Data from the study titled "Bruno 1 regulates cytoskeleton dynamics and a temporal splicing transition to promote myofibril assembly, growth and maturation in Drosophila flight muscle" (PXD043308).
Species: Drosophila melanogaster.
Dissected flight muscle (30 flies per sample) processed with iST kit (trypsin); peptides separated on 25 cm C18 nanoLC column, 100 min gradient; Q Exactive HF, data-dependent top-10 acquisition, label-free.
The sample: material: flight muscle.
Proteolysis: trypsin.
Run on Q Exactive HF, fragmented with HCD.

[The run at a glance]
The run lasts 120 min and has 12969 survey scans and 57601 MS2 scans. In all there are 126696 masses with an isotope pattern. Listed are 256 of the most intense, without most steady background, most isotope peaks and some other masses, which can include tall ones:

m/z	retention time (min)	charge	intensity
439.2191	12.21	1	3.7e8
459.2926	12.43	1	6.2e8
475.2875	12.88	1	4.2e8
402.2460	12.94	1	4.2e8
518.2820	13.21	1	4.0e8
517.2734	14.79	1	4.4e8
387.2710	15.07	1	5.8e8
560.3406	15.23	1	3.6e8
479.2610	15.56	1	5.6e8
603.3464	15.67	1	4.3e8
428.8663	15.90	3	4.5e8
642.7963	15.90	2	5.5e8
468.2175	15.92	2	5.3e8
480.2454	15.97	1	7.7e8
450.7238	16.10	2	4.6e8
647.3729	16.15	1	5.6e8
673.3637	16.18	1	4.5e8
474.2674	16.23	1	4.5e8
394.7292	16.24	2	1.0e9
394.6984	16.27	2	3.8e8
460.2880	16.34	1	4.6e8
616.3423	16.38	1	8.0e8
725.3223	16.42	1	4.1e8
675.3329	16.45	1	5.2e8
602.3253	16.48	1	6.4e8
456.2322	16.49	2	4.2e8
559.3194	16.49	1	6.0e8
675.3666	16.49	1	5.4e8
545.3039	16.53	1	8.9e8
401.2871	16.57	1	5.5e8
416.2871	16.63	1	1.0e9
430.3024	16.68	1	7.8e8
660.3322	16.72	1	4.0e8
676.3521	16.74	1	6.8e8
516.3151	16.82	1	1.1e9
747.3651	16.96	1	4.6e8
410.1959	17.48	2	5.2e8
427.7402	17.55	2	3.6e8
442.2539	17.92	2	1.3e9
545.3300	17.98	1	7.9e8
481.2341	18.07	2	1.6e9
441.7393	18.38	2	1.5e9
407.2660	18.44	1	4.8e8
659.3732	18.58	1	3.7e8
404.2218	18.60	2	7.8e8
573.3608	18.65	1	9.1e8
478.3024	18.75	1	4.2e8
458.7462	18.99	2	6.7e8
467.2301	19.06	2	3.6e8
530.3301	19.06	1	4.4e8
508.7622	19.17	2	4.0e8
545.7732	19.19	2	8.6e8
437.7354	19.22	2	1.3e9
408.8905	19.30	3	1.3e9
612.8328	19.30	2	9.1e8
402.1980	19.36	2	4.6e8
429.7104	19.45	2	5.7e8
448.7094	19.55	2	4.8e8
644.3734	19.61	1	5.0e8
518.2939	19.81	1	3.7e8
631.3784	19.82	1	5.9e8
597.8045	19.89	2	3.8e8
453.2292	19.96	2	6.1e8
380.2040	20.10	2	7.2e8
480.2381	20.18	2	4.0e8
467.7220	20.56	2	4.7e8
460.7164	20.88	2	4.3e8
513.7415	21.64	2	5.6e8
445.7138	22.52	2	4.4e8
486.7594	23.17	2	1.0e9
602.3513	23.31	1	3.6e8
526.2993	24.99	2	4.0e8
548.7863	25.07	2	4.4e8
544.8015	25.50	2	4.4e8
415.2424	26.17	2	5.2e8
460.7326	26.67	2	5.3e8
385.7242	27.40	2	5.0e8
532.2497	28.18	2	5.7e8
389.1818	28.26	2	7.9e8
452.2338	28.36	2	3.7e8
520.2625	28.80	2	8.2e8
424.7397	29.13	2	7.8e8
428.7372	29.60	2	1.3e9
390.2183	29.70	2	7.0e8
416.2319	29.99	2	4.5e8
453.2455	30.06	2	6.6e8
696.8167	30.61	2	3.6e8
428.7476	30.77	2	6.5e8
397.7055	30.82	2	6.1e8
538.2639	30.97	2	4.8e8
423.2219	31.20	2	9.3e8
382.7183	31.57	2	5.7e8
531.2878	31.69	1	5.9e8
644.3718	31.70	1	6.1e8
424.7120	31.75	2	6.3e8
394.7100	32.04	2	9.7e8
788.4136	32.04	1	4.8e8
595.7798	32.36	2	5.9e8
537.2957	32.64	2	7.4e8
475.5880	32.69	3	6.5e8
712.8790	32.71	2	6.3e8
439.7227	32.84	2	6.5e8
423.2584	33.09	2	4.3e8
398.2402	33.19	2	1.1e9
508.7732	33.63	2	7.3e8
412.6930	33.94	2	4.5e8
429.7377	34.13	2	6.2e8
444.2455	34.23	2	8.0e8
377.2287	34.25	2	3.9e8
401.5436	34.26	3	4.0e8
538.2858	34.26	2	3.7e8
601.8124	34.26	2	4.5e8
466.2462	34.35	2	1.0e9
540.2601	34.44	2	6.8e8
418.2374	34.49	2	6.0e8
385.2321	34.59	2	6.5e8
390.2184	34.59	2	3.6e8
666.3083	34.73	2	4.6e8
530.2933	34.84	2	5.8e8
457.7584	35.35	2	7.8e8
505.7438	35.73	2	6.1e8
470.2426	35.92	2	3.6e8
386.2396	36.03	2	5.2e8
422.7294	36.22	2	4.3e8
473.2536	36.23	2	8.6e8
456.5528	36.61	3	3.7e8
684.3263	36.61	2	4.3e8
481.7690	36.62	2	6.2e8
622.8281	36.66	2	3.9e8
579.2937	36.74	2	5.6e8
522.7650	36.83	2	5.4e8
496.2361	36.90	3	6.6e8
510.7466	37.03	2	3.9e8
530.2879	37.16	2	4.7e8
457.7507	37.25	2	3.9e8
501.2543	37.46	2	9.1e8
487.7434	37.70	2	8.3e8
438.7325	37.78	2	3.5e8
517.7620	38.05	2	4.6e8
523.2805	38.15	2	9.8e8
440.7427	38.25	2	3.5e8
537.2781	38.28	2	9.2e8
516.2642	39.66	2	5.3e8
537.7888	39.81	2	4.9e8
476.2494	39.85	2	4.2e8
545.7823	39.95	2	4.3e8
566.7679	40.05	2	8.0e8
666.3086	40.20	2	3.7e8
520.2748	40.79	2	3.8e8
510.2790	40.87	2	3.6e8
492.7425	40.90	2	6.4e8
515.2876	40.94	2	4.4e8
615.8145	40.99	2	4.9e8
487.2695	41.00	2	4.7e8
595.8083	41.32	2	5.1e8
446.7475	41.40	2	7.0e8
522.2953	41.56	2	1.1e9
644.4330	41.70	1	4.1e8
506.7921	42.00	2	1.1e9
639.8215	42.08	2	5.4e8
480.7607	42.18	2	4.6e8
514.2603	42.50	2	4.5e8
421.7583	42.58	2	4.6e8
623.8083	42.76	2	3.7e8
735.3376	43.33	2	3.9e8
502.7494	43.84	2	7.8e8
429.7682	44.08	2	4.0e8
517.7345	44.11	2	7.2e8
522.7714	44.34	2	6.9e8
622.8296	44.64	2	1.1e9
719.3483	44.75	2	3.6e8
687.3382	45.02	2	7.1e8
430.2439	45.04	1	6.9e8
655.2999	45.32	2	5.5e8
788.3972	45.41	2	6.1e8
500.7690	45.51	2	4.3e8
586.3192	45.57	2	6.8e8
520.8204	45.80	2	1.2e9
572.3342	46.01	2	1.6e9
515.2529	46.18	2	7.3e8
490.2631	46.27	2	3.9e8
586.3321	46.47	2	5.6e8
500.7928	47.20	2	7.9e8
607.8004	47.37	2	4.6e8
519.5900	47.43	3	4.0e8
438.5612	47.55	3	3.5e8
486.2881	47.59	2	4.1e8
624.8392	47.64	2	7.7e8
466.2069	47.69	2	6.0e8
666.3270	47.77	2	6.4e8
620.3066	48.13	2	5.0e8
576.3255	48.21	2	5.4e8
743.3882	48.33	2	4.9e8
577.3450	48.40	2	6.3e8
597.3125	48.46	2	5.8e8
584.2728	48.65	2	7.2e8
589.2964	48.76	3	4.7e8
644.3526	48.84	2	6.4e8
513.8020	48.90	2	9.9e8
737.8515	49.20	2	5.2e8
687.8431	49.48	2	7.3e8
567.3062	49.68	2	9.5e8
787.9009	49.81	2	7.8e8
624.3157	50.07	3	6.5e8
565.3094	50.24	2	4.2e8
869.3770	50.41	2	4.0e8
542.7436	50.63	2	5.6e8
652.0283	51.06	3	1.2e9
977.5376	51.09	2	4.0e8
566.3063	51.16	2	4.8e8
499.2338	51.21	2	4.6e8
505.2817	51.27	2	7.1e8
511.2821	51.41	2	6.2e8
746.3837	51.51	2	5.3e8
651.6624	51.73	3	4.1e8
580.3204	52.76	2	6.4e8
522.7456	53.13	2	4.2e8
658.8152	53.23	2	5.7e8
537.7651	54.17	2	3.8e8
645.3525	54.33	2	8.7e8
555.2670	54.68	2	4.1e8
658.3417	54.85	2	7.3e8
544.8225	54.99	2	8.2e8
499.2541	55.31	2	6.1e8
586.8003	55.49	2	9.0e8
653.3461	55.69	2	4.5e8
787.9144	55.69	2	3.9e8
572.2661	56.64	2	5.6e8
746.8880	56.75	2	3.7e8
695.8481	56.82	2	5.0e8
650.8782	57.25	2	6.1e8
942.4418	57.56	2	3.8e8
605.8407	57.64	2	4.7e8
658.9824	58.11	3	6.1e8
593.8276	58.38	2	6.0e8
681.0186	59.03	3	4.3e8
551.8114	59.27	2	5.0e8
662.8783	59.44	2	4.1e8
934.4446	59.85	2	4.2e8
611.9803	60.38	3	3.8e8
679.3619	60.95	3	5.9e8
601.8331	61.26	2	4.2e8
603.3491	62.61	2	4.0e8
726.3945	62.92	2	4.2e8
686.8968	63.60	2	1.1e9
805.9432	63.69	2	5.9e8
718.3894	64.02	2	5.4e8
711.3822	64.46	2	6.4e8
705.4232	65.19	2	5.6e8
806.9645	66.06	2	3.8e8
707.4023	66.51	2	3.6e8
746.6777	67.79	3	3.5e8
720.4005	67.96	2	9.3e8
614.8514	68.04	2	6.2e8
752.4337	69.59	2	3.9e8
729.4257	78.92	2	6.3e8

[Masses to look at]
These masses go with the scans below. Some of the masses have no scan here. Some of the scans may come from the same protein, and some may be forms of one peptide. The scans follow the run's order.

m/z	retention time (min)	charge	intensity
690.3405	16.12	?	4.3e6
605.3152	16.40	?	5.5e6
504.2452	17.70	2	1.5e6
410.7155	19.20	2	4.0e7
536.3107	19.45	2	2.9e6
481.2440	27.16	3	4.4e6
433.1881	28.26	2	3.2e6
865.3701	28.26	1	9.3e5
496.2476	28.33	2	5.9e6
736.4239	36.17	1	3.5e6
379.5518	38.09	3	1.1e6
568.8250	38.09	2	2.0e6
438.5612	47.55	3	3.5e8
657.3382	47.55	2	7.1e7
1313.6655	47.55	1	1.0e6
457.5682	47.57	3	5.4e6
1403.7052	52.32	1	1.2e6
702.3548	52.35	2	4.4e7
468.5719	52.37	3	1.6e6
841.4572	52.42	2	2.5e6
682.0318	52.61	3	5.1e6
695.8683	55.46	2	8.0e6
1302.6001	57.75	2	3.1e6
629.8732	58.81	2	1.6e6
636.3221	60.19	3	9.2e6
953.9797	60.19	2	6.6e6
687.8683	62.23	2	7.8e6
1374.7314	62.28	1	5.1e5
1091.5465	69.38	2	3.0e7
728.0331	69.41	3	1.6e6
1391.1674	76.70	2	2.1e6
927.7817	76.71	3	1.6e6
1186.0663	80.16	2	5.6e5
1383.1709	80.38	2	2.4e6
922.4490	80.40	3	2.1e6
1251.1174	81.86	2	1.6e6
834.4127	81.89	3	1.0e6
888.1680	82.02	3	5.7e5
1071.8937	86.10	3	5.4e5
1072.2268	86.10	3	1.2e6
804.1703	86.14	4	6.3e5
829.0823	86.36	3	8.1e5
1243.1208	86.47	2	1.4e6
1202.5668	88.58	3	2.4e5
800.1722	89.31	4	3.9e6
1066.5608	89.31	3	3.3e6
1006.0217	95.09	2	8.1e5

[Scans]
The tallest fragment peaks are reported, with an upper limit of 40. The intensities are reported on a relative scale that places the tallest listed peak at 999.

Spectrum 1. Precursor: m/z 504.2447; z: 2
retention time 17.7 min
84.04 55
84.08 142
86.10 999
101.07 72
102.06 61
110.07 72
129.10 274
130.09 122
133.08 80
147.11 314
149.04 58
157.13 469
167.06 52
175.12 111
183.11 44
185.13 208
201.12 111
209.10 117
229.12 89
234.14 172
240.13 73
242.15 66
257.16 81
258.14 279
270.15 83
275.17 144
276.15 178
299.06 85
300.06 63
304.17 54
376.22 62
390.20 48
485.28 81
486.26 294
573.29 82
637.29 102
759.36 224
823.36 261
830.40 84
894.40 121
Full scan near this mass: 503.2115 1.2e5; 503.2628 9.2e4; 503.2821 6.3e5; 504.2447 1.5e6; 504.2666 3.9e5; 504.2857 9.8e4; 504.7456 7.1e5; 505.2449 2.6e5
Annotated peaks: 147.11 y1 | 275.17 y3 | 376.22 y4 | 637.29 y6 | 823.36 y8 | 894.40 y9 | 185.13 b2 | 242.15 b3 | 129.10 y1-H2O | 130.09 y1-NH3 | 201.12 y2-NH3 | 257.16 y3-H2O | 258.14 y3-NH3 | 759.36 y8-CH4SO | 830.40 y9-CH4SO | 157.13 a2 | 84.04 imm. E-H2O | 84.08 imm. K-NH3 | 86.10 imm. L/I | 102.06 imm. E
Candidate: LAGENM(ox)TGAK (99%)
Protein: Putative apoptosis-inducing factor 1, mitochondrial (AIF, Q9VQ79)

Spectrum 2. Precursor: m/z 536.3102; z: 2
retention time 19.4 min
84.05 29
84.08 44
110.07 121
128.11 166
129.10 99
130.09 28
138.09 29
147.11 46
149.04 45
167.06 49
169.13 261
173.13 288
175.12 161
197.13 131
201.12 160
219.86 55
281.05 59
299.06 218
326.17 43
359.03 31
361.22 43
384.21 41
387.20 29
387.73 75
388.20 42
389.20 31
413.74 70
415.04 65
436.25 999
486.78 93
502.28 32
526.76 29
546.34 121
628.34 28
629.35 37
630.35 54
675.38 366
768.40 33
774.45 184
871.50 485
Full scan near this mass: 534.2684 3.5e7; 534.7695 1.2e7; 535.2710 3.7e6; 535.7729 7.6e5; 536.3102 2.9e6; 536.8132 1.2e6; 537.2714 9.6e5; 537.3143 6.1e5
Annotated peaks: 175.12 y1 | 361.22 y3 | 546.34 y4 | 675.38 y5 | 774.45 y6 | 387.73 y6++ | 871.50 y7 | 436.25 y7++ | 486.78 y8++ | 201.12 b2 | 173.13 a2 | 169.13 int(PV-CO) | 197.13 int(PV) | 326.17 int(PVE) | 84.05 imm. E-H2O
Candidate: VTPVEK(cam)SVR (75%)
Protein: Complex I-49kD (ND-49, Q9V4E0), if the peptide is right

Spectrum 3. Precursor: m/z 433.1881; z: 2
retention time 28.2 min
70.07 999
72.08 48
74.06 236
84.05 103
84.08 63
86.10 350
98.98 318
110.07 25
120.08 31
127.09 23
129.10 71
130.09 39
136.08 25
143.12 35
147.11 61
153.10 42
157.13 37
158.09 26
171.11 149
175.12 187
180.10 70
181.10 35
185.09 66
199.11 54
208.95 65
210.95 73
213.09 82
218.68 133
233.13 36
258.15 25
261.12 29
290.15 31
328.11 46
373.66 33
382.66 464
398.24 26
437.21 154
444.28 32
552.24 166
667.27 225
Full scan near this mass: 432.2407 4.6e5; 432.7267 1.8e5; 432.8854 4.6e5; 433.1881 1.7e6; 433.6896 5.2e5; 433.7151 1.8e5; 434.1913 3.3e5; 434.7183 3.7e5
Annotated peaks: 175.12 y1 | 290.15 y2 | 437.21 y3 | 552.24 y4 | 667.27 y5 | 382.66 y6++ | 199.11 b2 | 158.09 y1-NH3 | 373.66 y6-H2O++ | 181.10 b2-H2O | 74.06 a1 | 171.11 a2 | 185.09 int(PD-CO) | 213.09 int(PD) | 328.11 int(PDD) | 70.07 imm. P | 120.08 imm. F
Candidate: TPDDFDR (99%)
Protein: Putative apoptosis-inducing factor 1, mitochondrial (AIF, Q9VQ79)

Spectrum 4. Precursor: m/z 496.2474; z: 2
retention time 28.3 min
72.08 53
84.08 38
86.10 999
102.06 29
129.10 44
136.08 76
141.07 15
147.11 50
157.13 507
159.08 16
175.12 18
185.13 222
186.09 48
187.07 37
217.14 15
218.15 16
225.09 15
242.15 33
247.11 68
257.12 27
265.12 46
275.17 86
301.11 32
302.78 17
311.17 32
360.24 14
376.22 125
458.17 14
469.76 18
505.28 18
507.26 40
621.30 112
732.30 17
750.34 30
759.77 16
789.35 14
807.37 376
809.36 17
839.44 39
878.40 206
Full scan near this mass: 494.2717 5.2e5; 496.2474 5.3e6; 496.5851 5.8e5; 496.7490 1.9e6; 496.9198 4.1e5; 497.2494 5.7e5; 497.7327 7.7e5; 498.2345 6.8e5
Relative to scan 1, this peptide measures about 15.99 Da lighter. Shared peaks include scan 1's b2, b3, y1, y3 and y4. Moved by the same mass: scan 1's y6 to 621.30, y8 to 807.37, y9 to 878.40.
Annotated peaks: 147.11 y1 | 218.15 y2 | 275.17 y3 | 376.22 y4 | 507.26 y5 | 621.30 y6 | 750.34 y7 | 807.37 y8 | 878.40 y9 | 185.13 b2 | 242.15 b3 | 129.10 y1-H2O | 789.35 y8-H2O | 157.13 a2 | 141.07 int(TG-H2O) | 159.08 int(TG) | 187.07 int(GE) | 301.11 int(GEN) | 84.08 imm. K-NH3 | 86.10 imm. L/I | 102.06 imm. E
Candidate: LAGENMTGAK (99%)
Protein: Putative apoptosis-inducing factor 1, mitochondrial (AIF, Q9VQ79)

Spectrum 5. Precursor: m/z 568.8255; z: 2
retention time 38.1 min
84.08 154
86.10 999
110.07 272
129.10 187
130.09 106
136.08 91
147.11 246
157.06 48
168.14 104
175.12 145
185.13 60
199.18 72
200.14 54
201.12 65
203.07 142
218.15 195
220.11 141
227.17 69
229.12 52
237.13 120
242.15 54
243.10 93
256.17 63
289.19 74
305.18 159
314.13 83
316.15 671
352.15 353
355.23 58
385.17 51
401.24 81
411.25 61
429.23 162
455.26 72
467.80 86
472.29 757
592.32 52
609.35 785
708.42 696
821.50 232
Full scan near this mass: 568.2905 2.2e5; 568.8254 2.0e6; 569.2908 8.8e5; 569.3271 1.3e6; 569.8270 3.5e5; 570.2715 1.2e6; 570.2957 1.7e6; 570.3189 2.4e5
Annotated peaks: 175.12 y1 | 472.29 y4 | 609.35 y5 | 305.18 y5++ | 708.42 y6 | 821.50 y7 | 411.25 y7++ | 467.80 y8++ | 203.07 b2 | 316.15 b3 | 429.23 b4 | 455.26 y4-NH3 | 592.32 y5-NH3 | 401.24 a4 | 199.18 int(LI-CO) | 201.12 int(VT) | 227.17 int(LI) | 229.12 int(DL) | 237.13 int(VH) | 86.10 imm. L/I | 110.07 imm. H
Candidate: SDLIVHPVTR (99%)
Protein: Fasciclin-2 (Fas2, P34082)

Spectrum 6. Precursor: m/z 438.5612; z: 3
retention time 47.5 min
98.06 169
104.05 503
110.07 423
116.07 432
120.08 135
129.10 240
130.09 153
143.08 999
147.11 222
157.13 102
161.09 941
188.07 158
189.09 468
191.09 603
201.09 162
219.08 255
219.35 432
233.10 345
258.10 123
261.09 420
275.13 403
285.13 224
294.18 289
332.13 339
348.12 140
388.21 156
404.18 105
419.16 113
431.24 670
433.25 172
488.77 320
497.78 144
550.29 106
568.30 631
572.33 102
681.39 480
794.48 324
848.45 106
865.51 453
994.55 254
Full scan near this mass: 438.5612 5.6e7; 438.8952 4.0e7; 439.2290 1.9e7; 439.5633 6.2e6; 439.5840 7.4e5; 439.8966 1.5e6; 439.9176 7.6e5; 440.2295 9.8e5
Annotated peaks: 147.11 y1 | 294.18 y2 | 431.24 y3 | 568.30 y4 | 681.39 y5 | 794.48 y6 | 865.51 y7 | 433.25 y7++ | 994.55 y8 | 497.78 y8++ | 189.09 b2 | 129.10 y1-H2O | 130.09 y1-NH3 | 550.29 y4-H2O | 488.77 y8-H2O++ | 161.09 a2 | 191.09 int(SM-CO) | 201.09 int(EA) | 219.08 int(SM) | 233.10 int(ME-CO) | 261.09 int(ME) | 275.13 int(HH) | 285.13 int(HF) | 332.13 int(MEA) | 348.12 int(SME) | 388.21 int(IHH) | 419.16 int(SMEA) | 104.05 imm. M | 110.07 imm. H | 120.08 imm. F
Candidate: TSMEALIHHFK (99%)
Protein: Complex I-49kD (ND-49, Q9V4E0)

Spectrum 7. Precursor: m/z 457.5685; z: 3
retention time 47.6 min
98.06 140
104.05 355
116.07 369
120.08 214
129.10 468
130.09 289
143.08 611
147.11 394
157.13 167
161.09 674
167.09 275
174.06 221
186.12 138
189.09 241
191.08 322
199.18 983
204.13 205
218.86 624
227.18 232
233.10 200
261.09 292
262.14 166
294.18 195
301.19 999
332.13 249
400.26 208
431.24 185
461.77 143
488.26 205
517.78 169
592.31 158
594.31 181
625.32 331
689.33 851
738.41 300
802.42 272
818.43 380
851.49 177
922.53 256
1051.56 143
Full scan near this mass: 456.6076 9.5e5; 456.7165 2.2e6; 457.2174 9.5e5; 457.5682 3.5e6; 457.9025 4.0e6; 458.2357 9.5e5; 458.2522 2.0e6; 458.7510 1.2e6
Annotated peaks: 147.11 y1 | 294.18 y2 | 431.24 y3 | 625.32 y4 | 738.41 y5 | 851.49 y6 | 922.53 y7 | 461.77 y7++ | 189.09 b2 | 129.10 y1-H2O | 130.09 y1-NH3 | 161.09 a2 | 104.05 imm. M | 120.08 imm. F
Candidate: TSMEALIH(cam)HFK (40%); TSMEALIHH(cam)FK (30%)
Same sequence; the site is what is uncertain.
Protein: Complex I-49kD (ND-49, Q9V4E0), if the peptide is right

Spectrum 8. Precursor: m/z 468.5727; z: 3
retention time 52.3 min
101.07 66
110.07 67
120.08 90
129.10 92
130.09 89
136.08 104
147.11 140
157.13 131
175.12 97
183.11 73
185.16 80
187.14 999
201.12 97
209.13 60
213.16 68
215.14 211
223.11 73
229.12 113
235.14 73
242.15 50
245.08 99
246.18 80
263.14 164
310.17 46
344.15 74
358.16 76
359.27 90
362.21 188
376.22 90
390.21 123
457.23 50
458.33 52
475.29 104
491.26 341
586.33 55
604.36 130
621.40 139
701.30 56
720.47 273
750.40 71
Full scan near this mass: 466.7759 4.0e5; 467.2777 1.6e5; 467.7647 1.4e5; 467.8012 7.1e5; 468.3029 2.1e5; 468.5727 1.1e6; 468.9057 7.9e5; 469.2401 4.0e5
Annotated peaks: 175.12 y1 | 390.21 y3 | 491.26 y4 | 229.12 b2 | 358.16 b3 | 457.23 b4 | 701.30 b6 | 586.33 y5-H2O | 201.12 a2
Candidate: LDEVEDVLTTNR (99%)
Protein: Complex I-49kD (ND-49, Q9V4E0)
Likely co-fragmented peptide: TLVYVLVK (2+), giving 147.11 y1 | 215.14 b2 | 246.18 y2 | 359.27 y3 | 458.33 y4 | 621.40 y5 | 720.47 y6

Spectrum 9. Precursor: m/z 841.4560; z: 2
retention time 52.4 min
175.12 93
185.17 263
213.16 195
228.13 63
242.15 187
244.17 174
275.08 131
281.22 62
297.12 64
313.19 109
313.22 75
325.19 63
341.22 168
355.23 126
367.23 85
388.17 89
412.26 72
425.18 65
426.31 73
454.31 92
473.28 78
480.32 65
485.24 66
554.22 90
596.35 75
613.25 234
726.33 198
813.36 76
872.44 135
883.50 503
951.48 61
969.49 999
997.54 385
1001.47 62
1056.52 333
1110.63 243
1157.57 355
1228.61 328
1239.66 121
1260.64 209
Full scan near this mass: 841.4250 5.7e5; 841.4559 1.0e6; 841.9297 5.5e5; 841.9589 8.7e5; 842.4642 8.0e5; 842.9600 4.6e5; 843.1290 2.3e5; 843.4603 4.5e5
Annotated peaks: 244.17 y2 | 872.44 y8 | 969.49 y9 | 485.24 y9++ | 1056.52 y10 | 1157.57 y11 | 1228.61 y12 | 213.16 b2 | 341.22 b4 | 454.31 b5 | 951.48 y9-H2O | 185.17 a2 | 313.22 a4 | 426.31 a5 | 228.13 int(VAG) | 242.15 int(AGL) | 313.19 int(AGLA) | 613.25 int(PPSSED)
Candidate: LVAGLATSPPSSEDLPK (99%)
Protein: Putative apoptosis-inducing factor 1, mitochondrial (AIF, Q9VQ79)

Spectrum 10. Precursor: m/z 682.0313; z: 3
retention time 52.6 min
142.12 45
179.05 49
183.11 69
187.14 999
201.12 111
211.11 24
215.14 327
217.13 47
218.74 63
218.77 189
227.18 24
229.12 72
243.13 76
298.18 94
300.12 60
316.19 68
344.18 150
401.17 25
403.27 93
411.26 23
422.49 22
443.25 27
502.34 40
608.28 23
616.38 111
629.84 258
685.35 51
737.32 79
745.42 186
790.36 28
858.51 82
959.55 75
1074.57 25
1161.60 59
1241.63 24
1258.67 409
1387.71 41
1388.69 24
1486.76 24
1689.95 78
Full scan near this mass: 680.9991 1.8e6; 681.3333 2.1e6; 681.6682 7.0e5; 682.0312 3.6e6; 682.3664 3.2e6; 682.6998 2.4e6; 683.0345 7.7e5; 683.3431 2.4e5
Annotated peaks: 403.27 y3 | 502.34 y4 | 616.38 y5 | 745.42 y6 | 858.51 y7 | 959.55 y8 | 1074.57 y9 | 1161.60 y10 | 1258.67 y11 | 629.84 y11++ | 1387.71 y12 | 1486.76 y13 | 215.14 b2 | 316.19 b3 | 201.12 y2-NH3 | 1241.63 y11-NH3 | 685.35 y12-H2O++ | 298.18 b3-H2O | 411.26 b4-H2O | 187.14 a2 | 211.11 int(EV-H2O) | 229.12 int(EV) | 243.13 int(LE) | 300.12 int(PSD) | 344.18 int(TLE) | 401.17 int(PSDT) | 443.25 int(TLEV)
Candidate: TITLEVEPSDTIENVK(cam)AK (70%)
Protein: Ubiquitin-ribosomal protein eS31 fusion protein (RpS27A, P15357) (or a close relative), if the peptide is right

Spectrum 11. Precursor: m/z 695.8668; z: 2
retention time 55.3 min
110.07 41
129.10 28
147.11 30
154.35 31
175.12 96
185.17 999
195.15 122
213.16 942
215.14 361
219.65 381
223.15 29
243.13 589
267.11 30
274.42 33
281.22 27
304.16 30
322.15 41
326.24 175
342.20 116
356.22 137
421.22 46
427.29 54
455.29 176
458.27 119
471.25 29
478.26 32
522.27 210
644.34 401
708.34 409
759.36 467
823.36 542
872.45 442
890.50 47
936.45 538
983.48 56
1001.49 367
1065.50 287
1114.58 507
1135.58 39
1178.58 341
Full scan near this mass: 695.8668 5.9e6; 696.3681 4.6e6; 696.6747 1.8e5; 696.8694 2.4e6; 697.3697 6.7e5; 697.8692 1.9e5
Annotated peaks: 175.12 y1 | 322.15 y2 | 421.22 y3 | 522.27 y4 | 708.34 y6 | 823.36 y7 | 936.45 y8 | 1065.50 y9 | 1178.58 y10 | 213.16 b2 | 326.24 b3 | 455.29 b4 | 458.27 y4-CH4SO | 644.34 y6-CH4SO | 759.36 y7-CH4SO | 872.45 y8-CH4SO | 1001.49 y9-CH4SO | 1114.58 y10-CH4SO | 195.15 b2-H2O | 185.17 a2 | 427.29 a4 | 215.14 int(LE-CO) | 243.13 int(LE) | 342.20 int(VLE) | 356.22 int(LEL) | 471.25 int(LELD)
Candidate: LVLELDGETVM(ox)R (99%)
Protein: Complex I-49kD (ND-49, Q9V4E0)

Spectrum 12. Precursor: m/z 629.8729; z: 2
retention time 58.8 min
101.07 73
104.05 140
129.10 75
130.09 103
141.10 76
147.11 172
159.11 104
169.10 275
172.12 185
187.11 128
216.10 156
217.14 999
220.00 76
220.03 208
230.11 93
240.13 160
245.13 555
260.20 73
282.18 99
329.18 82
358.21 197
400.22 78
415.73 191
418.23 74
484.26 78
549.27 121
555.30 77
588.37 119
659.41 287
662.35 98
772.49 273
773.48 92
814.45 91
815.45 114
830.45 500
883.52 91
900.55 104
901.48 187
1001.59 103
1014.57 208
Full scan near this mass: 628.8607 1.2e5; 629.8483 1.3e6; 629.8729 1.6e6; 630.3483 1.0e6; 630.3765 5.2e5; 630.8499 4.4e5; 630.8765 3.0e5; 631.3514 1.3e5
Annotated peaks: 147.11 y1 | 260.20 y2 | 588.37 y5 | 659.41 y6 | 772.49 y7 | 900.55 y8 | 1001.59 y9 | 187.11 b2 | 129.10 y1-H2O | 130.09 y1-NH3 | 883.52 y8-NH3 | 169.10 b2-H2O | 240.13 b3-H2O | 159.11 a2 | 329.18 int(SQL) | 400.22 int(QLAS) | 101.07 imm. Q
Candidate: VSATQLASQLIK (99%)
Protein: Mitochondrial glutamate carrier 2 (GC1, Q9VGF7)

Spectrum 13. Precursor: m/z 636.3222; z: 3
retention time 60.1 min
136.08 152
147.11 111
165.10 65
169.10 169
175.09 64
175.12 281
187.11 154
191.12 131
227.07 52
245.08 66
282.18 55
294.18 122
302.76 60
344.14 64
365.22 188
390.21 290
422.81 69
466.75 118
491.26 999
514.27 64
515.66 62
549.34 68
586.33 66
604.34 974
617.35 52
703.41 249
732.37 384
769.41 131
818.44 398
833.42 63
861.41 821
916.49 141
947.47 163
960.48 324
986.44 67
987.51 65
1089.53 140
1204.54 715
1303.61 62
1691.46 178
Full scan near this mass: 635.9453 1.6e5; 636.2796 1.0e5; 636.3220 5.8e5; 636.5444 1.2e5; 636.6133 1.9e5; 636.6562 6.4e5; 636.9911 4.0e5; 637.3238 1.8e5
Relative to scan 8, this peptide measures about 503.25 Da heavier. Shared peaks include that scan's y1, y3 and y4. Shifted by that mass: that scan's b2 to 732.37 (b6 here), b3 to 861.41 (b7 here), b4 to 960.48 (b8 here), b6 to 1204.54 (b10 here).
Annotated peaks: 175.12 y1 | 390.21 y3 | 491.26 y4 | 604.34 y5 | 703.41 y6 | 818.44 y7 | 947.47 y8 | 617.35 b5 | 732.37 b6 | 861.41 b7 | 960.48 b8 | 1089.53 b9 | 1204.54 b10 | 1303.61 b11 | 586.33 y5-H2O | 191.12 a2 | 833.42 a7 | 227.07 int(DE-H2O) | 245.08 int(DE) | 344.14 int(DEV)
Candidate: FAERLDEVEDVLTTNR (99%)
Protein: Complex I-49kD (ND-49, Q9V4E0)

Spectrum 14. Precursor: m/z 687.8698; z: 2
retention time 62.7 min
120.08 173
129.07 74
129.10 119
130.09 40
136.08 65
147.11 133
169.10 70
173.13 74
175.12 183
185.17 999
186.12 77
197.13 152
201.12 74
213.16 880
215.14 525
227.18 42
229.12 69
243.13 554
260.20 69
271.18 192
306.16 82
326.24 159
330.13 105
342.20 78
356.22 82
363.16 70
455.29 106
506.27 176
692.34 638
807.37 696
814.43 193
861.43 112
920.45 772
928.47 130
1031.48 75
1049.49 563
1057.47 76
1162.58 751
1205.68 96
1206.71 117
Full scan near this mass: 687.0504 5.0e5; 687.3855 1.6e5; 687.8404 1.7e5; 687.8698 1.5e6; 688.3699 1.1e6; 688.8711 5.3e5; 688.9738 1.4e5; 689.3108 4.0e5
Against scan 11, the neutral mass is about 15.99 Da lighter. Shared peaks include that scan's b2, b3, b4 and y1. Moved by the same mass: scan 11's y2 to 306.16, y4 to 506.27, y6 to 692.34, y7 to 807.37, y8 to 920.45.
Annotated peaks: 175.12 y1 | 306.16 y2 | 506.27 y4 | 692.34 y6 | 807.37 y7 | 920.45 y8 | 1049.49 y9 | 1162.58 y10 | 213.16 b2 | 326.24 b3 | 455.29 b4 | 1031.48 y9-H2O | 185.17 a2 | 173.13 int(TV-CO) | 201.12 int(TV) | 215.14 int(LE-CO) | 229.12 int(LD) | 243.13 int(LE) | 342.20 int(VLE) | 356.22 int(LEL)
Candidate: LVLELDGETVMR (99%)
Protein: Complex I-49kD (ND-49, Q9V4E0)

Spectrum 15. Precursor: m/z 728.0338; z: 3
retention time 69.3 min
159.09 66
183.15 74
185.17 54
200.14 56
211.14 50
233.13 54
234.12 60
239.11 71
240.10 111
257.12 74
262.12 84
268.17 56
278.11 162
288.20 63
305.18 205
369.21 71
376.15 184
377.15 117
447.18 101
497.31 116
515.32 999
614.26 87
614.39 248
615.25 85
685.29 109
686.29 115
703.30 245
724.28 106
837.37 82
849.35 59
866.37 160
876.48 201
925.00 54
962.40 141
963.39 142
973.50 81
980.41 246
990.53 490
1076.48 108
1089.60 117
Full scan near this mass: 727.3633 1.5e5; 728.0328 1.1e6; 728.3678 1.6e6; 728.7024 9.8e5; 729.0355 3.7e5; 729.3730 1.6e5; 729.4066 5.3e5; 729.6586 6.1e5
Annotated peaks: 305.18 y3 | 515.32 y5 | 614.39 y6 | 876.48 y8 | 990.53 y9 | 1089.60 y10 | 257.12 b2 | 703.30 b6 | 866.37 b7 | 980.41 b8 | 497.31 y5-H2O | 973.50 y9-NH3 | 239.11 b2-H2O | 240.10 b2-NH3 | 614.26 b5-H2O | 615.25 b5-NH3 | 685.29 b6-H2O | 686.29 b6-NH3 | 849.35 b7-NH3 | 962.40 b8-H2O | 963.39 b8-NH3 | 1076.48 b9-NH3 | 183.15 int(PI-CO) | 211.14 int(PI) | 234.12 int(NF-CO) | 262.12 int(NF) | 268.17 int(PIG) | 278.11 int(YN) | 369.21 int(PIGT) | 376.15 int(PYD) | 377.15 int(NFD)
Candidate: QQPYDAYNLVNFDVPIGTK (99%)
Protein: Complex I-49kD (ND-49, Q9V4E0)

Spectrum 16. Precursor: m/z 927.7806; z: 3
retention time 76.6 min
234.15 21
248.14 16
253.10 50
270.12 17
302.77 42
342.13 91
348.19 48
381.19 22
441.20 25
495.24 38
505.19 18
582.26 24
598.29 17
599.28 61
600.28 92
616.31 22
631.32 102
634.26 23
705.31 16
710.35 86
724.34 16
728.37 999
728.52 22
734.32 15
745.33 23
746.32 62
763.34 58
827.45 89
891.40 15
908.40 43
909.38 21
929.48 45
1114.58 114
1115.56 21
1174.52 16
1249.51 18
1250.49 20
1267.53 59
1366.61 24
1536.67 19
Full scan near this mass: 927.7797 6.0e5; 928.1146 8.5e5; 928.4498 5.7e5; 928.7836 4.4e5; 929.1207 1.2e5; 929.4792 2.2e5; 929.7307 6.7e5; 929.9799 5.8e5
Annotated peaks: 234.15 y2 | 348.19 y3 | 631.32 y5 | 728.37 y6 | 827.45 y7 | 1114.58 y9 | 616.31 b6 | 763.34 b7 | 1267.53 b11 | 1366.61 b12 | 710.35 y6-H2O | 598.29 b6-H2O | 599.28 b6-NH3 | 745.33 b7-H2O | 746.32 b7-NH3 | 908.40 b8-H2O | 909.38 b8-NH3 | 1249.51 b11-H2O | 1250.49 b11-NH3 | 1536.67 b14-H2O | 248.14 a2 | 342.13 int(PDE) | 381.19 int(PPW) | 441.20 int(PDEV) | 495.24 int(PPWN) | 505.19 int(YPDE)
Candidate: QFSGPVM(ox)YPDEVTSLWTVPPWNSK (90%)
Protein: Complex I-49kD (ND-49, Q9V4E0)

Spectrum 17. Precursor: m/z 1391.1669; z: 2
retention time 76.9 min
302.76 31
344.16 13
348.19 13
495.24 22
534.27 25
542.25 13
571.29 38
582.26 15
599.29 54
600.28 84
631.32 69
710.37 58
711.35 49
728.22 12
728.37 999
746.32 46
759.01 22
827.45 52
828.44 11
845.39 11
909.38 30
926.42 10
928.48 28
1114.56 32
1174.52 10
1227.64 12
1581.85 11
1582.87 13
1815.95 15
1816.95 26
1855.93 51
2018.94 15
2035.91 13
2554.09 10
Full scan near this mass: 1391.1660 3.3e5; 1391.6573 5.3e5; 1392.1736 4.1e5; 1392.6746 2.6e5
The same neutral mass as scan 16, at another charge and at about the same time. Shared peaks include scan 16's y3, y5, y6, y7 and y9.
Annotated peaks: 348.19 y3 | 534.27 y4 | 631.32 y5 | 728.37 y6 | 827.45 y7 | 928.48 y8 | 1114.56 y9 | 1227.64 y10 | 1855.93 y16 | 926.42 b8 | 710.37 y6-H2O | 711.35 y6-NH3 | 599.29 b6-NH3 | 746.32 b7-NH3 | 909.38 b8-NH3 | 344.16 int(PVM(ox)) | 495.24 int(PPWN) | 542.25 int(PDEVT)
Candidate: QFSGPVM(ox)YPDEVTSLWTVPPWNSK (90%)
Protein: Complex I-49kD (ND-49, Q9V4E0)

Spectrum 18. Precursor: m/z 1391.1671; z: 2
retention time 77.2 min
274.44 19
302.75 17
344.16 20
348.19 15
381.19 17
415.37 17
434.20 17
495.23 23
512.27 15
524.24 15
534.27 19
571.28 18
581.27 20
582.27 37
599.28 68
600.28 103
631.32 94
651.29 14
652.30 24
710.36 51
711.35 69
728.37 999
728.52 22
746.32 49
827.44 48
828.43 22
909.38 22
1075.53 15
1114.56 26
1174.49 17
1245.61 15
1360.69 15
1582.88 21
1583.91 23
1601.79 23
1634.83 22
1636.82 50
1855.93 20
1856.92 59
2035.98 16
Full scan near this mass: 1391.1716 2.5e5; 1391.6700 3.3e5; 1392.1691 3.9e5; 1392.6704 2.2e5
The same neutral mass as scan 16, at another charge. Recurring here: that scan's y3, y5, y6, y7 and y9.
Annotated peaks: 348.19 y3 | 534.27 y4 | 631.32 y5 | 728.37 y6 | 827.44 y7 | 1114.56 y9 | 1855.93 y16 | 710.36 y6-H2O | 711.35 y6-NH3 | 599.28 b6-NH3 | 746.32 b7-NH3 | 909.38 b8-NH3 | 2035.98 b18-H2O | 344.16 int(PVM(ox)) | 381.19 int(PPW) | 495.23 int(PPWN) | 582.27 int(PPWNS)
Candidate: QFSGPVM(ox)YPDEVTSLWTVPPWNSK (90%)
Protein: Complex I-49kD (ND-49, Q9V4E0)

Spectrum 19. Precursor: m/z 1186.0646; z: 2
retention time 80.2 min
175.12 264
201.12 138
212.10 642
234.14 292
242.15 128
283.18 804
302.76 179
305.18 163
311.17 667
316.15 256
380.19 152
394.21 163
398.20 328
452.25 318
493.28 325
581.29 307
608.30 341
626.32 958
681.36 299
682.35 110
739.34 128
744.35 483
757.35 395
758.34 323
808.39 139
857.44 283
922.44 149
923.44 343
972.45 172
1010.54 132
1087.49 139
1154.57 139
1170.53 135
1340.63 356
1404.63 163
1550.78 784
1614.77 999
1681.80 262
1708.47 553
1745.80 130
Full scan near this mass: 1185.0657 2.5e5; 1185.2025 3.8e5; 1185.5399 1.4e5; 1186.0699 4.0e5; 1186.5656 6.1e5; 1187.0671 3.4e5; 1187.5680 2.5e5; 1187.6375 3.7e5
Annotated peaks: 234.14 y2 | 305.18 y3 | 452.25 y4 | 581.29 y5 | 744.35 y6 | 857.44 y7 | 972.45 y8 | 1087.49 y9 | 1404.63 y12 | 1614.77 y14 | 1745.80 y15 | 212.10 b3 | 311.17 b4 | 398.20 b5 | 626.32 b7 | 757.35 b8 | 1170.53 y10-CH4SO | 1340.63 y12-CH4SO | 1550.78 y14-CH4SO | 1681.80 y15-CH4SO | 380.19 b5-H2O | 493.28 b6-H2O | 608.30 b7-H2O | 739.34 b8-H2O | 283.18 a4 | 201.12 int(SL) | 316.15 int(SLD)
Candidate: PGGVSLDMPLGLM(ox)DDIYEFASK (99%)
Protein: Complex I-49kD (ND-49, Q9V4E0)

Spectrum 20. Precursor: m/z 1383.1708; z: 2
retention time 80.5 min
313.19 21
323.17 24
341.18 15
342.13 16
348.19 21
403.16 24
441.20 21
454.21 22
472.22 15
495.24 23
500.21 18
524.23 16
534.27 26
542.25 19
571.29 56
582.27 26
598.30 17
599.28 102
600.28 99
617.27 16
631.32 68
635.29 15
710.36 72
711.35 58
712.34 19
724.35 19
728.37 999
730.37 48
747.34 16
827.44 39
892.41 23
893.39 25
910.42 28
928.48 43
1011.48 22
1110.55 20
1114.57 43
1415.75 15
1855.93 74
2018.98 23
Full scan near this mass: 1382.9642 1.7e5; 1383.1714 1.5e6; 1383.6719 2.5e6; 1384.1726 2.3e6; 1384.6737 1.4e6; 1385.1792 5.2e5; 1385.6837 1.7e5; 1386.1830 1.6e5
Compared with scan 17, the neutral mass is about 15.99 Da lighter. Shared peaks include scan 17's y3, y4, y5, y6, y7, y8, y9 and y16. Shifted by that mass: scan 17's b8 to 910.42.
Annotated peaks: 348.19 y3 | 534.27 y4 | 631.32 y5 | 728.37 y6 | 827.44 y7 | 928.48 y8 | 1114.57 y9 | 1415.75 y12 | 1855.93 y16 | 2018.98 y17 | 747.34 b7 | 910.42 b8 | 710.36 y6-H2O | 711.35 y6-NH3 | 403.16 b4-NH3 | 500.21 b5-NH3 | 598.30 b6-H2O | 599.28 b6-NH3 | 892.41 b8-H2O | 893.39 b8-NH3 | 341.18 int(SGPV) | 342.13 int(PDE) | 441.20 int(PDEV) | 495.24 int(PPWN) | 542.25 int(PDEVT) | 582.27 int(PPWNS)
Candidate: QFSGPVMYPDEVTSLWTVPPWNSK (90%)
Protein: Complex I-49kD (ND-49, Q9V4E0)

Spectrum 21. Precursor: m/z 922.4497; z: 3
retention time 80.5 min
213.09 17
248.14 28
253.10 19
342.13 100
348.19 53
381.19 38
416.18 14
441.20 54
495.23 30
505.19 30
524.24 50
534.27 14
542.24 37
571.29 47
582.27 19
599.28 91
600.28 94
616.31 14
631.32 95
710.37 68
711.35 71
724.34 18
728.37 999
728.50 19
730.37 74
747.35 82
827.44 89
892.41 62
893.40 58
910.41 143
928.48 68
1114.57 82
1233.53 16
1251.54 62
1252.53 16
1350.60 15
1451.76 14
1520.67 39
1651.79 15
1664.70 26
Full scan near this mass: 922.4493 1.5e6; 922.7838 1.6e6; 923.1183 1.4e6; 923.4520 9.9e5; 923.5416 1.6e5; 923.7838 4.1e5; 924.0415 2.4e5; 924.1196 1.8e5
The same neutral mass as scan 20, at another charge and at about the same time. Shared peaks include that scan's b8, y3, y4, y5, y6, y7, y8 and y9.
Annotated peaks: 348.19 y3 | 534.27 y4 | 631.32 y5 | 728.37 y6 | 827.44 y7 | 928.48 y8 | 1114.57 y9 | 616.31 b6 | 747.35 b7 | 910.41 b8 | 1251.54 b11 | 1350.60 b12 | 710.37 y6-H2O | 711.35 y6-NH3 | 599.28 b6-NH3 | 892.41 b8-H2O | 1233.53 b11-H2O | 1520.67 b14-H2O | 248.14 a2 | 213.09 int(PD) | 342.13 int(PDE) | 381.19 int(PPW) | 441.20 int(PDEV) | 495.23 int(PPWN) | 505.19 int(YPDE) | 542.24 int(PDEVT) | 582.27 int(PPWNS)
Candidate: QFSGPVMYPDEVTSLWTVPPWNSK (99%)
Protein: Complex I-49kD (ND-49, Q9V4E0)

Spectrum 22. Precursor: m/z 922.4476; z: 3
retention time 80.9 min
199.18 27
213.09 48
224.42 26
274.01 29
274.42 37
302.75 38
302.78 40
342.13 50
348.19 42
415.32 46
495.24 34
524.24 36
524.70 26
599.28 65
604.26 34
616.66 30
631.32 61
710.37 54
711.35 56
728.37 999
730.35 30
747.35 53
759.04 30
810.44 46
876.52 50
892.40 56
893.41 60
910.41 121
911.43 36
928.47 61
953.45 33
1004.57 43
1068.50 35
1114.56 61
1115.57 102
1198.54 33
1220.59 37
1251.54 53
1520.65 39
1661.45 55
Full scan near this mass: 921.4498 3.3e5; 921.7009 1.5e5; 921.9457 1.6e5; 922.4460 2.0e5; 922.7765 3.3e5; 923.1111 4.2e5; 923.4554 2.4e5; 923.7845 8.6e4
The same neutral mass as scan 20, at another charge and at about the same time. Recurring here: scan 20's b7, b8, y3, y5, y6, y8 and y9.
Annotated peaks: 348.19 y3 | 631.32 y5 | 728.37 y6 | 928.47 y8 | 1114.56 y9 | 747.35 b7 | 910.41 b8 | 1251.54 b11 | 710.37 y6-H2O | 711.35 y6-NH3 | 599.28 b6-NH3 | 892.40 b8-H2O | 1520.65 b14-H2O | 213.09 int(PD) | 342.13 int(PDE) | 495.24 int(PPWN) | 893.41 b8-H2O M+1
Candidate: QFSGPVMYPDEVTSLWTVPPWNSK (90%)
Protein: Complex I-49kD (ND-49, Q9V4E0)

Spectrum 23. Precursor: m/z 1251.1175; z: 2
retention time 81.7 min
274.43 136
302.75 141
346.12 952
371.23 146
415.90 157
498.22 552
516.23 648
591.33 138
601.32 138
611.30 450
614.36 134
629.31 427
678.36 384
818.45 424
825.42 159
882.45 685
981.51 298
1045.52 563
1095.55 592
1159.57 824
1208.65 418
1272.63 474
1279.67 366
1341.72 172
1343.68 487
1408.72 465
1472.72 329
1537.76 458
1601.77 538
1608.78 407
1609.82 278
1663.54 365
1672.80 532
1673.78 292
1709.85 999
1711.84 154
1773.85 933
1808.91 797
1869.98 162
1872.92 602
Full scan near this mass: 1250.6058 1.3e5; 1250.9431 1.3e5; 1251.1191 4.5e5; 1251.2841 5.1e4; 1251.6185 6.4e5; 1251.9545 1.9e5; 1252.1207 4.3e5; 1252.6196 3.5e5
Annotated peaks: 591.33 y5 | 678.36 y6 | 825.42 y7 | 882.45 y8 | 1045.52 y9 | 1159.57 y10 | 1272.63 y11 | 1343.68 y12 | 1472.72 y13 | 1601.77 y14 | 1672.80 y15 | 1773.85 y16 | 1872.92 y17 | 346.12 b3 | 516.23 b5 | 629.31 b6 | 614.36 y6-CH4SO | 818.45 y8-CH4SO | 1095.55 y10-CH4SO | 1208.65 y11-CH4SO | 1279.67 y12-CH4SO | 1408.72 y13-CH4SO | 1537.76 y14-CH4SO | 1709.85 y16-CH4SO | 1808.91 y17-CH4SO | 498.22 b5-H2O | 611.30 b6-H2O | 601.32 a6 | 371.23 int(GIVT)
Candidate: TEDIGIVTAEEALNYGFSGVM(ox)LR (99%)
Protein: Complex I-49kD (ND-49, Q9V4E0)

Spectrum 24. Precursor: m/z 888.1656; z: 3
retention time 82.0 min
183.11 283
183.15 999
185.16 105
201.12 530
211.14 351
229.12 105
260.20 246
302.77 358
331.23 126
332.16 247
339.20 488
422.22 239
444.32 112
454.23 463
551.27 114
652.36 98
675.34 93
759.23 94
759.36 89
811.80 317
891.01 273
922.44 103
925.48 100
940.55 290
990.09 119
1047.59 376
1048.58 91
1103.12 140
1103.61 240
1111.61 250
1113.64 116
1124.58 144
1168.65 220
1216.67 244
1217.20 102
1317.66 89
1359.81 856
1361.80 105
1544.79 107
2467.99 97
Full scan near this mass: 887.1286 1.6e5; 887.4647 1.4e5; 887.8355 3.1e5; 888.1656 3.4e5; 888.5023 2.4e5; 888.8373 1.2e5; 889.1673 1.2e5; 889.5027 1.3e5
Annotated peaks: 260.20 y2 | 331.23 y3 | 444.32 y4 | 1359.81 y12 | 891.01 y16++ | 940.55 y17++ | 990.09 y18++ | 1047.59 y19++ | 1111.61 y20++ | 1216.67 y22++ | 229.12 b2 | 1103.12 y20-NH3++ | 201.12 a2 | 332.16 int(PYA) | 339.20 int(PLQ) | 454.23 int(PLQD)
Candidate: EVPLQDVVINGHPNFIPYALLALK with an M+2 precursor (90%)
Protein: Probable aminoacyl tRNA synthase complex-interacting multifunctional protein 2 (AIMP2, Q9VUR3)

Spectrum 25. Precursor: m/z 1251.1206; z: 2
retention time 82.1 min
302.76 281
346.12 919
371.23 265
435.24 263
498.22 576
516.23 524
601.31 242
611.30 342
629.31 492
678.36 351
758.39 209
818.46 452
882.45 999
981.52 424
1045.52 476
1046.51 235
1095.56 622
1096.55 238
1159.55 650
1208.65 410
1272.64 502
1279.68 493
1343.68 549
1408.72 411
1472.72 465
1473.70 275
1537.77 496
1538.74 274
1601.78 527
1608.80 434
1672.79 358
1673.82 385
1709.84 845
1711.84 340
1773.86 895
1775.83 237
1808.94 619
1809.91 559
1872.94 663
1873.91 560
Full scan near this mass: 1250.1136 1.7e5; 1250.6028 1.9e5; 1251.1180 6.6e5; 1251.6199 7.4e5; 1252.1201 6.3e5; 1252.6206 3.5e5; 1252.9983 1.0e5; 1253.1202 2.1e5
Same precursor as scan 23 and at about the same time. Shared peaks include that scan's y10, y11, y12, y13, y14, y15, y16 and y17.
Annotated peaks: 435.24 y3 | 678.36 y6 | 882.45 y8 | 1045.52 y9 | 1159.55 y10 | 1272.64 y11 | 1343.68 y12 | 1472.72 y13 | 1601.78 y14 | 1672.79 y15 | 1773.86 y16 | 1872.94 y17 | 346.12 b3 | 516.23 b5 | 629.31 b6 | 818.46 y8-CH4SO | 981.52 y9-CH4SO | 1095.56 y10-CH4SO | 1208.65 y11-CH4SO | 1279.68 y12-CH4SO | 1408.72 y13-CH4SO | 1537.77 y14-CH4SO | 1608.80 y15-CH4SO | 1709.84 y16-CH4SO | 498.22 b5-H2O | 611.30 b6-H2O | 371.23 int(GIVT)
Candidate: TEDIGIVTAEEALNYGFSGVM(ox)LR (99%)
Protein: Complex I-49kD (ND-49, Q9V4E0)

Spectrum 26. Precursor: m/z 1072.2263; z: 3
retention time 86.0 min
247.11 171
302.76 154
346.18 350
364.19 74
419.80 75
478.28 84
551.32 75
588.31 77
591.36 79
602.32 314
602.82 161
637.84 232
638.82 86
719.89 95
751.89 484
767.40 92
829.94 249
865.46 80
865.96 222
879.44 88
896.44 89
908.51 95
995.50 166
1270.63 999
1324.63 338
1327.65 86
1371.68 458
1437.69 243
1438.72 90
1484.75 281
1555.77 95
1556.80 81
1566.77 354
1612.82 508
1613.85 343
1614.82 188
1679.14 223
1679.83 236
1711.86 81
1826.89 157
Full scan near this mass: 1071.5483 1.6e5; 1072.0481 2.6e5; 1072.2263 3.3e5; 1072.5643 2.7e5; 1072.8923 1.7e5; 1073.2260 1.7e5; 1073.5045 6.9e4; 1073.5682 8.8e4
Annotated peaks: 879.44 y6 | 1270.63 y9 | 1371.68 y10 | 1484.75 y11 | 1612.82 y13 | 1711.86 y14 | 1826.89 y15 | 478.28 b4 | 591.36 b5 | 908.51 b8 | 602.32 b11++ | 637.84 b12++ | 751.89 b14++ | 829.94 b16++ | 865.46 b17++ | 346.18 int(TPF) | 865.96 b17++ M+1
Candidate: ILNHIM(ox)AVGTHALDVGALTPFFWLFEER with an M+1 precursor (90%)
Protein: Complex I-49kD (ND-49, Q9V4E0)

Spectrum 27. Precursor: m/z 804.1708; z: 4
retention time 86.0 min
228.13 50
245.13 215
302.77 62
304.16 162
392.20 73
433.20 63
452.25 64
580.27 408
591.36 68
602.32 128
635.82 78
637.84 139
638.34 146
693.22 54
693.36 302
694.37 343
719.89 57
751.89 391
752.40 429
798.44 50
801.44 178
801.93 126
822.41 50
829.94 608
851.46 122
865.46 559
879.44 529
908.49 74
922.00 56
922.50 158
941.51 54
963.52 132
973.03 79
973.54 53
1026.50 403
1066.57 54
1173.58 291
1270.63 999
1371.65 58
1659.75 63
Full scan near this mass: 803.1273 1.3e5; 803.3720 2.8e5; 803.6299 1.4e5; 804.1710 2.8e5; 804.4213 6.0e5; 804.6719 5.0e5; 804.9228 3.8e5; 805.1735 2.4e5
Annotated peaks: 304.16 y2 | 433.20 y3 | 580.27 y4 | 693.36 y5 | 879.44 y6 | 1026.50 y7 | 1173.58 y8 | 1270.63 y9 | 635.82 y9++ | 591.36 b5 | 1066.57 b10 | 602.32 b11++ | 637.84 b12++ | 751.89 b14++ | 801.44 b15++ | 829.94 b16++ | 865.46 b17++ | 922.00 b18++ | 963.52 b19-H2O++ | 228.13 int(LN) | 245.13 int(PF) | 392.20 int(PFF) | 638.34 b12++ M+1 | 752.40 b14++ M+1
Candidate: ILNHIM(ox)AVGTHALDVGALTPFFWLFEER (99%)
Protein: Complex I-49kD (ND-49, Q9V4E0)

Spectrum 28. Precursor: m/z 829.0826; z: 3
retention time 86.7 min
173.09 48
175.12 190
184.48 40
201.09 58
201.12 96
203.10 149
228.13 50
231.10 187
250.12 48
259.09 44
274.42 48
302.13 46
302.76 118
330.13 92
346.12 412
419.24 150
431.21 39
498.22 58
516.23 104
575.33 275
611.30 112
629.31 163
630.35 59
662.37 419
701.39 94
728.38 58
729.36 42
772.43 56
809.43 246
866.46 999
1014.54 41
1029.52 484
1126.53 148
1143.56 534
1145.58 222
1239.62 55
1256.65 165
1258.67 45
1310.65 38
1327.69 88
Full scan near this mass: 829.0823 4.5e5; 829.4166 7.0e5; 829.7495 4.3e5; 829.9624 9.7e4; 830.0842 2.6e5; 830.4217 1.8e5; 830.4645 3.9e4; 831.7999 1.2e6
Against scan 23, this peptide measures about 15.99 Da lighter. Recurring here: scan 23's b3, b5 and b6. Moved by the same mass: that scan's y5 to 575.33, y6 to 662.37, y7 to 809.43, y8 to 866.46, y10 to 1143.56.
Annotated peaks: 175.12 y1 | 419.24 y3 | 575.33 y5 | 662.37 y6 | 809.43 y7 | 866.46 y8 | 1143.56 y10 | 1256.65 y11 | 1327.69 y12 | 231.10 b2 | 346.12 b3 | 516.23 b5 | 629.31 b6 | 728.38 b7 | 1029.52 b10 | 1126.53 y10-NH3 | 1239.62 y11-NH3 | 1310.65 y12-NH3 | 498.22 b5-H2O | 611.30 b6-H2O | 203.10 a2 | 173.09 int(TA) | 201.09 int(AE) | 201.12 int(VT) | 228.13 int(LN) | 259.09 int(EE) | 302.13 int(TAE) | 330.13 int(AEE)
Candidate: TEDIGIVTAEEALNYGFSGVMLR (99%)
Protein: Complex I-49kD (ND-49, Q9V4E0)

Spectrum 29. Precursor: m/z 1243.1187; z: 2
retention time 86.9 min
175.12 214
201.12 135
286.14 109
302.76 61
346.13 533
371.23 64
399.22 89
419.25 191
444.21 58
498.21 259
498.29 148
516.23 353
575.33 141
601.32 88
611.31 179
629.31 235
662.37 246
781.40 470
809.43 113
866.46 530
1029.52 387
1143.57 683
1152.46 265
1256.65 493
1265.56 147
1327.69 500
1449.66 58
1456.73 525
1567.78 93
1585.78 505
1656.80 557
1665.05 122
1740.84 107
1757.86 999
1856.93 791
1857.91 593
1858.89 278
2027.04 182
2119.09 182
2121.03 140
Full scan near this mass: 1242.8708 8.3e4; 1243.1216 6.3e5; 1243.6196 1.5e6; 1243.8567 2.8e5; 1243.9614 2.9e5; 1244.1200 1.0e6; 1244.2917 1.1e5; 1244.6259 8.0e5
Same neutral mass as scan 28, in a different charge state and at about the same time. Recurring here: scan 28's y3, y5, y6, y7, y8, y10, y11 and y12.
Annotated peaks: 175.12 y1 | 419.25 y3 | 575.33 y5 | 662.37 y6 | 809.43 y7 | 866.46 y8 | 1143.57 y10 | 1256.65 y11 | 1327.69 y12 | 1585.78 y14 | 1656.80 y15 | 1757.86 y16 | 1856.93 y17 | 2027.04 y19 | 346.13 b3 | 516.23 b5 | 629.31 b6 | 1029.52 b10 | 1456.73 b14 | 1567.78 y14-H2O | 1740.84 y16-NH3 | 611.31 b6-H2O | 601.32 a6 | 201.12 int(VT) | 286.14 int(DIG) | 371.23 int(GIVT)
Candidate: TEDIGIVTAEEALNYGFSGVMLR (99%)
Protein: Complex I-49kD (ND-49, Q9V4E0)

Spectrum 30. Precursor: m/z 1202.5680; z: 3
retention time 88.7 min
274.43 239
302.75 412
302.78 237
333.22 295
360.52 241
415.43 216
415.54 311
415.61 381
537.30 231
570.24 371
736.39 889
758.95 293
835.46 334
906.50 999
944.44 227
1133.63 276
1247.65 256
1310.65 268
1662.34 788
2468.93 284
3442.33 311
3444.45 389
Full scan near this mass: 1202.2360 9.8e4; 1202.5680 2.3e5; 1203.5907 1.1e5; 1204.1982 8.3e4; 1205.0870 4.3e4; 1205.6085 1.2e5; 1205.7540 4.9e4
Annotated peaks: 333.22 y3 | 537.30 y5 | 736.39 y7 | 835.46 y8 | 906.50 y9 | 1133.63 y12 | 1247.65 y13 | 570.24 int(PEDLD)
Candidate: SLFFEPDEFFIDPEDLDDNANGGIAVAQGFSVK with an M+2 precursor (55%)
Protein: Putative apoptosis-inducing factor 1, mitochondrial (AIF, Q9VQ79), if the peptide is right

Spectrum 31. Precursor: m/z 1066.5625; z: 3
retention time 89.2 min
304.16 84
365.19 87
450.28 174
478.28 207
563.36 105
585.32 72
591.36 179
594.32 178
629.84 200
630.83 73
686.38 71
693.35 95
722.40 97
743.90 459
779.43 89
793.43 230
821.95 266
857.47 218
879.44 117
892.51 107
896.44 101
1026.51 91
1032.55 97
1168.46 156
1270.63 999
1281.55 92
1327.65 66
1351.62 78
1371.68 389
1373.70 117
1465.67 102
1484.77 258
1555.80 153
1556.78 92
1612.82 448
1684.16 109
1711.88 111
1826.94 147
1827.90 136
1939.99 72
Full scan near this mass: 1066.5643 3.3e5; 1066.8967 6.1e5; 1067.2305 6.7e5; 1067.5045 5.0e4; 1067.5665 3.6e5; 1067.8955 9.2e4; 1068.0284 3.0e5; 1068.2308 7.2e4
Relative to scan 27, the neutral mass is about 15.99 Da lighter. Recurring here: scan 27's b5, y2, y5, y6, y7 and y9. Moved by the same mass, divided by the ion's charge: scan 27's b11++ to 594.32, b12++ to 629.84, b14++ to 743.90, b16++ to 821.95, b17++ to 857.47.
Annotated peaks: 304.16 y2 | 693.35 y5 | 879.44 y6 | 1026.51 y7 | 1270.63 y9 | 1371.68 y10 | 1484.77 y11 | 1555.80 y12 | 1612.82 y13 | 1711.88 y14 | 1939.99 y16 | 478.28 b4 | 591.36 b5 | 722.40 b6 | 793.43 b7 | 892.51 b8 | 594.32 b11++ | 629.84 b12++ | 686.38 b13++ | 743.90 b14++ | 821.95 b16++ | 857.47 b17++ | 585.32 b11-H2O++ | 450.28 a4 | 563.36 a5 | 365.19 int(LNH)
Candidate: ILNHIMAVGTHALDVGALTPFFWLFEER (99%)
Protein: Complex I-49kD (ND-49, Q9V4E0)

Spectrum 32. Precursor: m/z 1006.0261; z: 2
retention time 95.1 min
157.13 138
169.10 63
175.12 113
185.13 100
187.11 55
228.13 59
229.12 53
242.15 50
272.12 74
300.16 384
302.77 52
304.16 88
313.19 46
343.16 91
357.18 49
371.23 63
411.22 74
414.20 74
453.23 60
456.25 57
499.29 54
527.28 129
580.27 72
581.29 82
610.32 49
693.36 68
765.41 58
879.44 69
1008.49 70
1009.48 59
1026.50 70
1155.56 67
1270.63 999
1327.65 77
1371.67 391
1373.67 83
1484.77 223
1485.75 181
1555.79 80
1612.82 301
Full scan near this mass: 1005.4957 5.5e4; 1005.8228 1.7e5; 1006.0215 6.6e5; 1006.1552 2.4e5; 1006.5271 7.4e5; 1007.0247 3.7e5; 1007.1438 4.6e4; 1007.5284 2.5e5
Against scan 31, the neutral mass is about 1186.63 Da lighter. The peaks in common include that scan's y5, y6, y7, y9, y10, y11, y12 and y13.
Annotated peaks: 175.12 y1 | 304.16 y2 | 580.27 y4 | 693.36 y5 | 879.44 y6 | 1026.50 y7 | 1270.63 y9 | 1371.67 y10 | 1484.77 y11 | 1555.79 y12 | 1612.82 y13 | 185.13 b2 | 300.16 b3 | 456.25 b5 | 527.28 b6 | 1008.49 y7-H2O | 1009.48 y7-NH3 | 1155.56 y8-H2O | 157.13 a2 | 499.29 a6 | 228.13 int(VGA) | 229.12 int(LD) | 242.15 int(GAL) | 272.12 int(DVG) | 343.16 int(DVGA)
Candidate: ALDVGALTPFFWLFEER (99%)
Protein: Complex I-49kD (ND-49, Q9V4E0)

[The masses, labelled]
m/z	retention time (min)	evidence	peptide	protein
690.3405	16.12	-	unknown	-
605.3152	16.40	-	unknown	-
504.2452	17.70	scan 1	LAGENM(ox)TGAK	AIF
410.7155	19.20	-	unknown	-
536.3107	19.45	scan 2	VTPVEK(cam)SVR (uncertain)	ND-49, if the peptide is right
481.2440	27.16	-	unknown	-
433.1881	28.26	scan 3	TPDDFDR	AIF
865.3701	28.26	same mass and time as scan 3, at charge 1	TPDDFDR	AIF
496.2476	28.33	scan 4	LAGENMTGAK	AIF
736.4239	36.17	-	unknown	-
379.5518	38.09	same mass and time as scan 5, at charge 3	SDLIVHPVTR	Fas2
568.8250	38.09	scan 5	SDLIVHPVTR	Fas2
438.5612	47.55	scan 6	TSMEALIHHFK	ND-49
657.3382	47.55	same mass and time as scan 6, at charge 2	TSMEALIHHFK	ND-49
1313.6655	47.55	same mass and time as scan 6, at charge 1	TSMEALIHHFK	ND-49
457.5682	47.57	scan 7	TSMEALIH(cam)HFK (only a guess)	ND-49, if the peptide is right
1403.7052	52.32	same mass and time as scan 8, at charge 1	LDEVEDVLTTNR	ND-49
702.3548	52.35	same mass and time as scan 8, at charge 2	LDEVEDVLTTNR	ND-49
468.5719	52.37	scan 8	LDEVEDVLTTNR	ND-49
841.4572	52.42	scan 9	LVAGLATSPPSSEDLPK	AIF
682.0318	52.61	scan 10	TITLEVEPSDTIENVK(cam)AK (uncertain)	RpS27A (or a close relative), if the peptide is right
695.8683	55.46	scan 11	LVLELDGETVM(ox)R	ND-49
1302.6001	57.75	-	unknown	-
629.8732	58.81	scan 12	VSATQLASQLIK	GC1
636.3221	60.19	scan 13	FAERLDEVEDVLTTNR	ND-49
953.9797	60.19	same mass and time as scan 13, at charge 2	FAERLDEVEDVLTTNR	ND-49
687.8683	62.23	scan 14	LVLELDGETVMR	ND-49
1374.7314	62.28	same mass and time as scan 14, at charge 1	LVLELDGETVMR	ND-49
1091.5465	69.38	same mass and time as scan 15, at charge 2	QQPYDAYNLVNFDVPIGTK	ND-49
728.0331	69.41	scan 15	QQPYDAYNLVNFDVPIGTK	ND-49
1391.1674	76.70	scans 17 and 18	QFSGPVM(ox)YPDEVTSLWTVPPWNSK	ND-49
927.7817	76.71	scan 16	QFSGPVM(ox)YPDEVTSLWTVPPWNSK	ND-49
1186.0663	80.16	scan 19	PGGVSLDMPLGLM(ox)DDIYEFASK	ND-49
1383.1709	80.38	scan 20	QFSGPVMYPDEVTSLWTVPPWNSK	ND-49
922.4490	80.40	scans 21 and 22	QFSGPVMYPDEVTSLWTVPPWNSK	ND-49
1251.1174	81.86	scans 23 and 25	TEDIGIVTAEEALNYGFSGVM(ox)LR	ND-49
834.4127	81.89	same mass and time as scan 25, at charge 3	TEDIGIVTAEEALNYGFSGVM(ox)LR	ND-49
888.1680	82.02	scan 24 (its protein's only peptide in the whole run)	EVPLQDVVINGHPNFIPYALLALK with an M+2 precursor	AIMP2 (rests on one peptide)
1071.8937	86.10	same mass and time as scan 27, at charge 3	ILNHIM(ox)AVGTHALDVGALTPFFWLFEER	ND-49
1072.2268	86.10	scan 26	ILNHIM(ox)AVGTHALDVGALTPFFWLFEER with an M+1 precursor	ND-49
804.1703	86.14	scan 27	ILNHIM(ox)AVGTHALDVGALTPFFWLFEER	ND-49
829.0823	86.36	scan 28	TEDIGIVTAEEALNYGFSGVMLR	ND-49
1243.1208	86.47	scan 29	TEDIGIVTAEEALNYGFSGVMLR	ND-49
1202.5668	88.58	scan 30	SLFFEPDEFFIDPEDLDDNANGGIAVAQGFSVK with an M+2 precursor (uncertain)	AIF, if the peptide is right
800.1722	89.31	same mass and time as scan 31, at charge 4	ILNHIMAVGTHALDVGALTPFFWLFEER	ND-49
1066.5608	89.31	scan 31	ILNHIMAVGTHALDVGALTPFFWLFEER	ND-49
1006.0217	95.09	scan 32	ALDVGALTPFFWLFEER	ND-49

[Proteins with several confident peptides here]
- Scans 1, 3, 4 and 9: 3 peptides of Putative apoptosis-inducing factor 1, mitochondrial (AIF, Q9VQ79). These scans cover residues 237-253, 411-417 and 590-599 of its 739 residues. Scan 30 may belong here too.
- Scans 6, 8, 11, 13, 14, 15, 16, 17, 18, 19, 20, 21, 22, 23, 25, 26, 27, 28, 29, 31 and 32: 10 peptides of Complex I-49kD (ND-49, Q9V4E0). These scans cover residues 51-74, 102-113, 185-212, 234-271, 277-299, 310-328 and 378-388 of its 468 residues. Scans 2 and 7 may belong here too.